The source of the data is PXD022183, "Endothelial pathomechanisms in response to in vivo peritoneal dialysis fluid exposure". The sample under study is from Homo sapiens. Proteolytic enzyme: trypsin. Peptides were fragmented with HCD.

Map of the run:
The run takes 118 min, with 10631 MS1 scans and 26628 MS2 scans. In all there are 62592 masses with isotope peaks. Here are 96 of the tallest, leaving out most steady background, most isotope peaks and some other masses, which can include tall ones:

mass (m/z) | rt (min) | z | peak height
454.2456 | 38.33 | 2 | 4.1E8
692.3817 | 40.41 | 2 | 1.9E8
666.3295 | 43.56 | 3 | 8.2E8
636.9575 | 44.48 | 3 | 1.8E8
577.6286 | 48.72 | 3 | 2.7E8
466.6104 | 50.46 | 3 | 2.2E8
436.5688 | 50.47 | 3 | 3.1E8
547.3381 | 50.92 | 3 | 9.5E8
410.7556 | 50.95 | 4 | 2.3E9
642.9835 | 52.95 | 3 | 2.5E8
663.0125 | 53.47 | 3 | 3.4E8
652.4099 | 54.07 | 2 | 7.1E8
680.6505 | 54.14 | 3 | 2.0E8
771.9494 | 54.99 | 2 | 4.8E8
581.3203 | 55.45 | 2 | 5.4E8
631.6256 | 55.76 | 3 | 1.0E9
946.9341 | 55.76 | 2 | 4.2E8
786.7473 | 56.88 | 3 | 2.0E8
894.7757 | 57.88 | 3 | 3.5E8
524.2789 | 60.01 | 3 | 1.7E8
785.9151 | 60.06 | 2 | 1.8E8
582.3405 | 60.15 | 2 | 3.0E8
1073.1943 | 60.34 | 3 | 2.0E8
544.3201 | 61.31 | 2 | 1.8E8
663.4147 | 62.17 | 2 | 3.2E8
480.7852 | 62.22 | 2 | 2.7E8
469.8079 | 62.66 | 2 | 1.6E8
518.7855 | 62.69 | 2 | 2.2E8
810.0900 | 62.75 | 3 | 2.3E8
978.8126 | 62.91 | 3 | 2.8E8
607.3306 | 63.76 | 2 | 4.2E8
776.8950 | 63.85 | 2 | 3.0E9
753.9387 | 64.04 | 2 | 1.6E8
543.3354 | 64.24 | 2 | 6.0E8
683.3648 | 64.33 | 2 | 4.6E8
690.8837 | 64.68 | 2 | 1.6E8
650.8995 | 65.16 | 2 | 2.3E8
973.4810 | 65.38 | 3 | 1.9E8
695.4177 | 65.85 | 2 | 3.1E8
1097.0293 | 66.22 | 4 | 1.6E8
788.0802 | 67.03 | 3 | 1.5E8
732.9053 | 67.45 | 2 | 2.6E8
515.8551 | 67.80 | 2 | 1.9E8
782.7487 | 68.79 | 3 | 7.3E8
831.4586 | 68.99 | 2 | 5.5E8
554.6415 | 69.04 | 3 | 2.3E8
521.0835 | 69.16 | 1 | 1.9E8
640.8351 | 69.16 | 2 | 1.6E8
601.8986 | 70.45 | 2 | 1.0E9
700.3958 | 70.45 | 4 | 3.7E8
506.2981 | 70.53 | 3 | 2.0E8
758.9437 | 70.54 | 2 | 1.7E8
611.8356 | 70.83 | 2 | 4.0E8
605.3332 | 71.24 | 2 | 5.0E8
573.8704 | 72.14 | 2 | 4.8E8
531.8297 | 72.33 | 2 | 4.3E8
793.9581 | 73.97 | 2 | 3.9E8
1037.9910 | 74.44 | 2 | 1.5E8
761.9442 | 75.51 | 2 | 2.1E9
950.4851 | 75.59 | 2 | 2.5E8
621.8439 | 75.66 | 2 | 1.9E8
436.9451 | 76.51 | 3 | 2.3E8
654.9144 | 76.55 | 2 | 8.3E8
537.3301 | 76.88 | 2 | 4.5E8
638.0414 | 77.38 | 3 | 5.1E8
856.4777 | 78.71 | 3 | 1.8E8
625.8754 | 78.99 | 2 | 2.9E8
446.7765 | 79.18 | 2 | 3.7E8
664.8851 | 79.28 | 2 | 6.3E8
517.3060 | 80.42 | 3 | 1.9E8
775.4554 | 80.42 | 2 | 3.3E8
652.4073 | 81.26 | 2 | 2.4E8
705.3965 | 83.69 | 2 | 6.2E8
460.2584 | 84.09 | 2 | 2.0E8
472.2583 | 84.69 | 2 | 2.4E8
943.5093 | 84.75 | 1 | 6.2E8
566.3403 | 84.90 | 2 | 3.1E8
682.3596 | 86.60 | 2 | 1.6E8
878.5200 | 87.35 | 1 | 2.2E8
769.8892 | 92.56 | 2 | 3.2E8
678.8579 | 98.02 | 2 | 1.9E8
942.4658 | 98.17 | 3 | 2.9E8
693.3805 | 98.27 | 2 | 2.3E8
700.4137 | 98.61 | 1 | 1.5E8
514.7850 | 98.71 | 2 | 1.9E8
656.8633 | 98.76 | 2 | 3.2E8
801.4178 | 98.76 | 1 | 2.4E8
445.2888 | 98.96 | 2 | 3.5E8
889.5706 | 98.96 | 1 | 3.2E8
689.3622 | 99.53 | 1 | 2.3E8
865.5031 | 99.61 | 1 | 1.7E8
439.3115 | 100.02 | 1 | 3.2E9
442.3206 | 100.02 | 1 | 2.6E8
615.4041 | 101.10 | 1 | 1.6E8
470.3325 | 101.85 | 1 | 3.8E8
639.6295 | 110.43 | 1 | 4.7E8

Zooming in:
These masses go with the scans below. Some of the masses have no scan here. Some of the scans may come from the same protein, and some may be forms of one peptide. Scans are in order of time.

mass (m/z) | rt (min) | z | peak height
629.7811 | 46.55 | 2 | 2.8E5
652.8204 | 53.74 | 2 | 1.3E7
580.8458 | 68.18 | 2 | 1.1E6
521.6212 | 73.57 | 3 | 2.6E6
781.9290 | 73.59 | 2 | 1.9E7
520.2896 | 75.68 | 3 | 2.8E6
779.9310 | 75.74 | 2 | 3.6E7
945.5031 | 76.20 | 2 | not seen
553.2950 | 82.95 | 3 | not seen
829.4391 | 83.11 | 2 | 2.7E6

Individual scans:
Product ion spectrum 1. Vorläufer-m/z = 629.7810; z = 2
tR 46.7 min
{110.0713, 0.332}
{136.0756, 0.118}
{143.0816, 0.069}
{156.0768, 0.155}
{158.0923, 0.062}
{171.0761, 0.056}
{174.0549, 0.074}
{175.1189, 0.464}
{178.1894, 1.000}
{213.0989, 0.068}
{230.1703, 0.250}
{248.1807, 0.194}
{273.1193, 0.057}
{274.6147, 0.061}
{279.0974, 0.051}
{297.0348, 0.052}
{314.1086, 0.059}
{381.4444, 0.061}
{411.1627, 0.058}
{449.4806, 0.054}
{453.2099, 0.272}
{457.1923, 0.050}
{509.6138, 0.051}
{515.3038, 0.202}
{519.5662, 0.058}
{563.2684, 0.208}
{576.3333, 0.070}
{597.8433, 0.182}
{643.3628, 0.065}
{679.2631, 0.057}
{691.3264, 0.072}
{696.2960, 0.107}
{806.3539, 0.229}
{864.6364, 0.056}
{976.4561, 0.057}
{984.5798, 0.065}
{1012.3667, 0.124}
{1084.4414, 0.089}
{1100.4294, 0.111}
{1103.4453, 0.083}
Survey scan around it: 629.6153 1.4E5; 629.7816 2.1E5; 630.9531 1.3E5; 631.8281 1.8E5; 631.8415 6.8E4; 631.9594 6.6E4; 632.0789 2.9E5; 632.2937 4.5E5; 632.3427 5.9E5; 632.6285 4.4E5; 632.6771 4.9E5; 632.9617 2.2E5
Identified fragments: 175.1189 [y1], 453.2099 [y3], 696.2960 [y5], 563.2684 [b2], 691.3264 [b3], 806.3539 [b4], 1084.4414 [b6], 158.0923 [y1-NH3], 273.1193 [y2-NH3], 679.2631 [y5-NH3], 136.0756 [Y immonium], 230.1703 [cleaved tag]
What it could be: {"(tmt)-W(diox)DQDYDR": 0.90}
Protein: Twinfilin-2 (TWF2, Q6IBS0)

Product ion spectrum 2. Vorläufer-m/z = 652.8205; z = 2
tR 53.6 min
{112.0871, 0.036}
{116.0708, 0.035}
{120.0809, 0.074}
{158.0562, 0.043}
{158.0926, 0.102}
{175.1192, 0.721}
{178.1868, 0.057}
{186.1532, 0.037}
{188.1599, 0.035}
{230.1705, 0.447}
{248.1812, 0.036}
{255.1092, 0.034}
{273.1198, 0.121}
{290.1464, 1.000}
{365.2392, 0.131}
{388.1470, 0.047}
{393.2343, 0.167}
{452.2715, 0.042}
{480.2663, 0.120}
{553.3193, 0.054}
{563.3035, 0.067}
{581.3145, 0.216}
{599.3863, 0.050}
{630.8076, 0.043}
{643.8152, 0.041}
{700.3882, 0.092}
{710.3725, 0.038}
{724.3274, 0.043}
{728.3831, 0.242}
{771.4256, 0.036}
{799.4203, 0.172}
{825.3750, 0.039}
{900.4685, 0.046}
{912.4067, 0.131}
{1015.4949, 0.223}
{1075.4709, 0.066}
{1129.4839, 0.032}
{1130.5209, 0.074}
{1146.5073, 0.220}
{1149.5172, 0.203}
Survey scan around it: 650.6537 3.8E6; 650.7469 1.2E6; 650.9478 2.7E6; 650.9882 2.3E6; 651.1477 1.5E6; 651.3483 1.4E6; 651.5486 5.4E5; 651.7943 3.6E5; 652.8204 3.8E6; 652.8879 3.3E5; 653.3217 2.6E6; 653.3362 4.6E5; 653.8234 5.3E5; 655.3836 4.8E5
Identified fragments: 175.1192 [y1], 290.1464 [y2], 724.3274 [y6], 825.3750 [y7], 912.4067 [y8], 393.2343 [b1], 480.2663 [b2], 581.3145 [b3], 728.3831 [b4], 799.4203 [b5], 900.4685 [b6], 1015.4949 [b7], 1130.5209 [b8], 158.0926 [y1-NH3], 273.1198 [y2-NH3], 388.1470 [y3-NH3], 563.3035 [b3-H2O], 710.3725 [b4-H2O], 365.2392 [a1], 452.2715 [a2], 553.3193 [a3], 700.3882 [a4], 771.4256 [a5], 643.8152 [precursor-H2O²⁺], 112.0871 [R-NH3 immonium], 120.0809 [F immonium], 230.1705 [cleaved tag]
What it could be: {"(tmt)-YSTFATDDR": 0.99}
Protein: Enoyl-CoA hydratase, mitochondrial (ECHS1, P30084)

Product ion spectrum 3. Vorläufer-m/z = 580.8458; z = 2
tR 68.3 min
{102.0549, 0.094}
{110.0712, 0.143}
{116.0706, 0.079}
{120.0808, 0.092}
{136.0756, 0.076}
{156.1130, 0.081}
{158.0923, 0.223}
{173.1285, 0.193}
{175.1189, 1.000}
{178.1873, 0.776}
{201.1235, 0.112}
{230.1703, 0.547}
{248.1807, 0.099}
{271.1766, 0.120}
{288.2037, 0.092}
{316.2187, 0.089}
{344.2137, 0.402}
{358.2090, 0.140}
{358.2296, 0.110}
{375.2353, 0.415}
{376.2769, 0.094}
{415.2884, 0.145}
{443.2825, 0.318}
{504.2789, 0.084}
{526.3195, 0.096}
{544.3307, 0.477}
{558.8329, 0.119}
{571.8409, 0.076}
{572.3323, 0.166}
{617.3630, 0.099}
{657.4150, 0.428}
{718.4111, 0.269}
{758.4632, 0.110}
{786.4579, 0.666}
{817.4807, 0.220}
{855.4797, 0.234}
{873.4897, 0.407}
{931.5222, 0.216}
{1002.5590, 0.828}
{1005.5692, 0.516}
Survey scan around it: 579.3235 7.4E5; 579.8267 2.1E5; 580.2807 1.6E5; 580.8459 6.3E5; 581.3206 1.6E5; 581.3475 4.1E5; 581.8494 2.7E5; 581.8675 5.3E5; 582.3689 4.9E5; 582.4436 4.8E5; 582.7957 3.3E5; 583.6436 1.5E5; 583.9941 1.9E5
Identified fragments: 175.1189 [y1], 288.2037 [y2], 375.2353 [y3], 504.2789 [y4], 617.3630 [y5], 718.4111 [y6], 817.4807 [y7], 344.2137 [b1], 443.2825 [b2], 544.3307 [b3], 657.4150 [b4], 786.4579 [b5], 873.4897 [b6], 158.0923 [y1-NH3], 271.1766 [y2-NH3], 358.2090 [y3-NH3], 526.3195 [b3-H2O], 855.4797 [b6-H2O], 316.2187 [a1], 415.2884 [a2], 758.4632 [a5], 571.8409 [precursor-H2O²⁺], 572.3323 [precursor-NH3²⁺], 173.1285 [int VT-CO], 201.1235 [int VT], 102.0549 [E immonium], 230.1703 [cleaved tag]
What it could be: {"(tmt)-NVTLESLR": 0.99}
Protein: Volume-regulated anion channel subunit LRRC8C (LRRC8C, Q8TDW0)

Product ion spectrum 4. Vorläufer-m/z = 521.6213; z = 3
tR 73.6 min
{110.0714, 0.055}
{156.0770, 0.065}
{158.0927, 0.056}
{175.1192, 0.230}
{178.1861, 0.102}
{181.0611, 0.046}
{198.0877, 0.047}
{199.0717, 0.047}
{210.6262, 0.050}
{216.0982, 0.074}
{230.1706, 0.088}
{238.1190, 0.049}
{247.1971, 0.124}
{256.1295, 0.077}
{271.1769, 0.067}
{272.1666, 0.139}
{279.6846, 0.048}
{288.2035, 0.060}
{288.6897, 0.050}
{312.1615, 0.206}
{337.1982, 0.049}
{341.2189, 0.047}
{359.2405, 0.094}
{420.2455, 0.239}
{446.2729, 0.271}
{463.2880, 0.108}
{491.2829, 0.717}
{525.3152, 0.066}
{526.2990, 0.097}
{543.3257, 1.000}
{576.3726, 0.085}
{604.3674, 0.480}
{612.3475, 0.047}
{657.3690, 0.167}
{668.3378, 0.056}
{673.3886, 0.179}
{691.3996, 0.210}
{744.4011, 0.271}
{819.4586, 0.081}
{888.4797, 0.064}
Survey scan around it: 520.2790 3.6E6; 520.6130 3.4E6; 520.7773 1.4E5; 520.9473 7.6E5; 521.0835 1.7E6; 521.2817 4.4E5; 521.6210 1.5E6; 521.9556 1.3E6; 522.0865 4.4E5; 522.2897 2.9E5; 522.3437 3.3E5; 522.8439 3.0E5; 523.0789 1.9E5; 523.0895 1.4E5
Identified fragments: 175.1192 [y1], 288.2035 [y2], 359.2405 [y3], 446.2729 [y4], 543.3257 [y5], 272.1666 [y5²⁺], 657.3690 [y6], 744.4011 [y7], 420.2455 [b1], 491.2829 [b2], 604.3674 [b3], 691.3996 [b4], 819.4586 [b5], 158.0927 [y1-NH3], 271.1769 [y2-NH3], 525.3152 [y5-H2O], 526.2990 [y5-NH3], 673.3886 [b4-H2O], 888.4797 [b6-H2O], 463.2880 [a2], 576.3726 [a3], 198.0877 [int SQ-H2O], 216.0982 [int SQ], 238.1190 [int PSA-H2O], 256.1295 [int PSA], 230.1706 [cleaved tag]
What it could be: {"(tmt)-W(kyn)ALSQSNPSALR": 0.90}
Protein: Transitional endoplasmic reticulum ATPase (VCP, P55072)

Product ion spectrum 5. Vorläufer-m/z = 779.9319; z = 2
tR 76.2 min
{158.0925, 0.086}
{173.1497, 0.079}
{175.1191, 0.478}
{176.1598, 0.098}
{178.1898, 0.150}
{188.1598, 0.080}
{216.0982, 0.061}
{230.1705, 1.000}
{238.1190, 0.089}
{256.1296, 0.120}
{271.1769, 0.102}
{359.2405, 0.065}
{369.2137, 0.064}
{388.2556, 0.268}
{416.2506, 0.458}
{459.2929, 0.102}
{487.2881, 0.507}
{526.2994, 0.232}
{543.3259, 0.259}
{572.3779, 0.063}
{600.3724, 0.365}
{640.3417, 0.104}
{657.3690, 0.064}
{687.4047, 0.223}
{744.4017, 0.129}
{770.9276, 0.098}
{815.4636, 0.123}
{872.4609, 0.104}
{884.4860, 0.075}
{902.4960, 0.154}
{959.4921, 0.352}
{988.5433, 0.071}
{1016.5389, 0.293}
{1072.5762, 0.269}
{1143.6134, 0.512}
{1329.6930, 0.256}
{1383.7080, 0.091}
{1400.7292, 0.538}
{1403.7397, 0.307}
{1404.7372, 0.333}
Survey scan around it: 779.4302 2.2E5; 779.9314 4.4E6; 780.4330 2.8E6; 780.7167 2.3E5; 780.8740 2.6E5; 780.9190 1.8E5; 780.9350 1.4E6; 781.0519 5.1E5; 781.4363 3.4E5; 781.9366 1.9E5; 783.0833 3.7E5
Compared with scan 4, this peptide measures about 3.99 Da lighter. Shared peaks include scan 4's y1, y3, y5, y6 and y7. Shifted by that mass: that scan's b1 to 416.2506, b2 to 487.2881, b3 to 600.3724, b4 to 687.4047, b5 to 815.4636.
Identified fragments: 175.1191 [y1], 359.2405 [y3], 543.3259 [y5], 657.3690 [y6], 744.4017 [y7], 872.4609 [y8], 959.4921 [y9], 1072.5762 [y10], 1143.6134 [y11], 416.2506 [b1], 487.2881 [b2], 600.3724 [b3], 687.4047 [b4], 815.4636 [b5], 902.4960 [b6], 1016.5389 [b7], 158.0925 [y1-NH3], 271.1769 [y2-NH3], 526.2994 [y5-NH3], 640.3417 [y6-NH3], 884.4860 [b6-H2O], 388.2556 [a1], 459.2929 [a2], 572.3779 [a3], 988.5433 [a7], 770.9276 [precursor-H2O²⁺], 216.0982 [int SQ], 238.1190 [int PSA-H2O], 256.1296 [int PSA], 369.2137 [int PSAL], 230.1705 [cleaved tag]
What it could be: {"(tmt)-WALSQSNPSALR": 0.99}
Protein: Transitional endoplasmic reticulum ATPase (VCP, P55072)

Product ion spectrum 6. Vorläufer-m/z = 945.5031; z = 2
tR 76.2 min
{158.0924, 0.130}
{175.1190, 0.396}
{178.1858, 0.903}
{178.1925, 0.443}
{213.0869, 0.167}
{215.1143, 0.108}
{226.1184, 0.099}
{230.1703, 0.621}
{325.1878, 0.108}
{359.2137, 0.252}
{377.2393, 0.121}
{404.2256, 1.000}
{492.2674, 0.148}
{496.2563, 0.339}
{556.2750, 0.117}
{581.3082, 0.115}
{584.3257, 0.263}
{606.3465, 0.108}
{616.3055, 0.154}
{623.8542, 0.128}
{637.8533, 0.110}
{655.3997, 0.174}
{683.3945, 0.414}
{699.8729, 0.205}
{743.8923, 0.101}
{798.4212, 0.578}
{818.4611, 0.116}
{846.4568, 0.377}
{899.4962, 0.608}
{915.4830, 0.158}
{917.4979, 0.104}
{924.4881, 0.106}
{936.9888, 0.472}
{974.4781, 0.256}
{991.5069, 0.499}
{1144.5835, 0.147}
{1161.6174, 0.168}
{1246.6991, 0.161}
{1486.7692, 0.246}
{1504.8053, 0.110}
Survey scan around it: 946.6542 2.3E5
Identified fragments: 175.1190 [y1], 404.2256 [y4], 616.3055 [y6], 899.4962 [y9], 699.8729 [y13²⁺], 377.2393 [b1], 492.2674 [b2], 991.5069 [b6], 1161.6174 [b8], 581.3082 [b8²⁺], 637.8533 [b9²⁺], 1486.7692 [b11], 743.8923 [b11²⁺], 158.0924 [y1-NH3], 215.1143 [y2-NH3], 974.4781 [b6-NH3], 1144.5835 [b8-NH3], 936.9888 [precursor-NH3²⁺], 213.0869 [int PD], 230.1703 [cleaved tag]
What it could be: {"(tmt)-FDREVDIGIPDATGR": 0.99}
Protein: Transitional endoplasmic reticulum ATPase (VCP, P55072)

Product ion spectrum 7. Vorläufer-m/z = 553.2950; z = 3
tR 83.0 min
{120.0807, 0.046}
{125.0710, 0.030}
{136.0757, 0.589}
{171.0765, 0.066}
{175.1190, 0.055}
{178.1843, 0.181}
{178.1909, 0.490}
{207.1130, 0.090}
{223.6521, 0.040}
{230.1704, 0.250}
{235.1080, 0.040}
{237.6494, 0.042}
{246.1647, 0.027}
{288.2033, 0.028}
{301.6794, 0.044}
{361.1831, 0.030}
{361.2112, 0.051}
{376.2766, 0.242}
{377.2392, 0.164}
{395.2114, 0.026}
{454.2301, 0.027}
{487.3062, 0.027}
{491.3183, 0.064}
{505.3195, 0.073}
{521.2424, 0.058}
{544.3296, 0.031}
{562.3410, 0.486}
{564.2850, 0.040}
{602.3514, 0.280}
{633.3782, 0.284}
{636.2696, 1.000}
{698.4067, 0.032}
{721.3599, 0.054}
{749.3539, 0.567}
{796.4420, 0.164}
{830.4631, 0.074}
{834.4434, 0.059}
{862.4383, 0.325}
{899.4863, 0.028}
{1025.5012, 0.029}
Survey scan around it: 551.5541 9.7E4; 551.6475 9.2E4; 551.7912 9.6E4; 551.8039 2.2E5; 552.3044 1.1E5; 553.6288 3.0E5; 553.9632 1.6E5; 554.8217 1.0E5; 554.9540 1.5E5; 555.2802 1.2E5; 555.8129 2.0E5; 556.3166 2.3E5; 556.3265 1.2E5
Identified fragments: 376.2766 [y1], 505.3195 [y2], 562.3410 [y3], 633.3782 [y4], 796.4420 [y5], 361.2112 [b1], 521.2424 [b2], 636.2696 [b3], 749.3539 [b4], 862.4383 [b5], 1025.5012 [b6], 487.3062 [y2-H2O], 544.3296 [y3-H2O], 721.3599 [a4], 834.4434 [a5], 207.1130 [int YA-CO], 235.1080 [int YA], 136.0757 [Y immonium], 230.1704 [cleaved tag]
What it could be: {"(tmt)-MC(cam)DIIYAGEK(tmt)": 0.99}
Protein: Enoyl-CoA hydratase, mitochondrial (ECHS1, P30084)

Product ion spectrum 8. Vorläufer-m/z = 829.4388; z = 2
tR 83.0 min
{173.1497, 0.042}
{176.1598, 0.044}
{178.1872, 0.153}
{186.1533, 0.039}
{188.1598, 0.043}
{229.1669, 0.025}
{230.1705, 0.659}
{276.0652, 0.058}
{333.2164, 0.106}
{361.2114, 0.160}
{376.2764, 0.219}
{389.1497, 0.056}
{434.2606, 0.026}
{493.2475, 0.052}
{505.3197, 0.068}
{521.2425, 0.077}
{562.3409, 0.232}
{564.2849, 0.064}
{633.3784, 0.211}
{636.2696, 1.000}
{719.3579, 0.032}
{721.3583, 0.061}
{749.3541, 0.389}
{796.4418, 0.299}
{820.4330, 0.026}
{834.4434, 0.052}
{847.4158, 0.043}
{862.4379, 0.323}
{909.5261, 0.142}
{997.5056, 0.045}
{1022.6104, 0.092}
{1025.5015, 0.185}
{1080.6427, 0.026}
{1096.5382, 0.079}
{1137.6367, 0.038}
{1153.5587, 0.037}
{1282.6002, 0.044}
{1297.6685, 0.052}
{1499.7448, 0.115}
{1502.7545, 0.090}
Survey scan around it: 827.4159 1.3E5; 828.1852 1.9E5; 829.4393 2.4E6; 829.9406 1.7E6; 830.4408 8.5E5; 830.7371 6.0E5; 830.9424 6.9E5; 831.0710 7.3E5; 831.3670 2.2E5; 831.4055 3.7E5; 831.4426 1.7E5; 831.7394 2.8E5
The same neutral mass as scan 7, at another charge and at about the same time. The peaks in common include that scan's b4, b5, b6, y1, y2, y3, y4 and y5.
Identified fragments: 376.2764 [y1], 505.3197 [y2], 562.3409 [y3], 633.3784 [y4], 796.4418 [y5], 909.5261 [y6], 1022.6104 [y7], 1137.6367 [y8], 1297.6685 [y9], 361.2114 [b1], 521.2425 [b2], 636.2696 [b3], 749.3541 [b4], 862.4379 [b5], 1025.5015 [b6], 1096.5382 [b7], 1153.5587 [b8], 1282.6002 [b9], 333.2164 [a1], 493.2475 [a2], 721.3583 [a4], 834.4434 [a5], 997.5056 [a6], 820.4330 [precursor-H2O²⁺], 276.0652 [int C(cam)D], 389.1497 [int C(cam)DI], 230.1705 [cleaved tag]
What it could be: {"(tmt)-MC(cam)DIIYAGEK(tmt)": 0.99}
Protein: Enoyl-CoA hydratase, mitochondrial (ECHS1, P30084)

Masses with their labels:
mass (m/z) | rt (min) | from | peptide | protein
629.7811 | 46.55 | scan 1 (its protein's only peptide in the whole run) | (tmt)-W(diox)DQDYDR | TWF2 (rests on one peptide)
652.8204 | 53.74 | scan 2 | (tmt)-YSTFATDDR | ECHS1
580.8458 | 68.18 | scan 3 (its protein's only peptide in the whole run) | (tmt)-NVTLESLR | LRRC8C (rests on one peptide)
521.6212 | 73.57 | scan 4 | (tmt)-W(kyn)ALSQSNPSALR | VCP
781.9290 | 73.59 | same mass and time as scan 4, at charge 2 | (tmt)-W(kyn)ALSQSNPSALR | VCP
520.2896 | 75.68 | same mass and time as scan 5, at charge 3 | (tmt)-WALSQSNPSALR | VCP
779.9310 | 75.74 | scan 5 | (tmt)-WALSQSNPSALR | VCP
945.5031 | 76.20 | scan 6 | (tmt)-FDREVDIGIPDATGR | VCP
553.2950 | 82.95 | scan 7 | (tmt)-MC(cam)DIIYAGEK(tmt) | ECHS1
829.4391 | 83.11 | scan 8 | (tmt)-MC(cam)DIIYAGEK(tmt) | ECHS1

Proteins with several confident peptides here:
- Scans 2, 7 and 8: 2 peptides of Enoyl-CoA hydratase, mitochondrial (ECHS1, P30084). These scans cover residues 148-157 and 264-272 of its 290 residues.
- Scans 4, 5 and 6: 2 peptides of Transitional endoplasmic reticulum ATPase (VCP, P55072). These scans cover residues 363-377 and 454-465 of its 806 residues.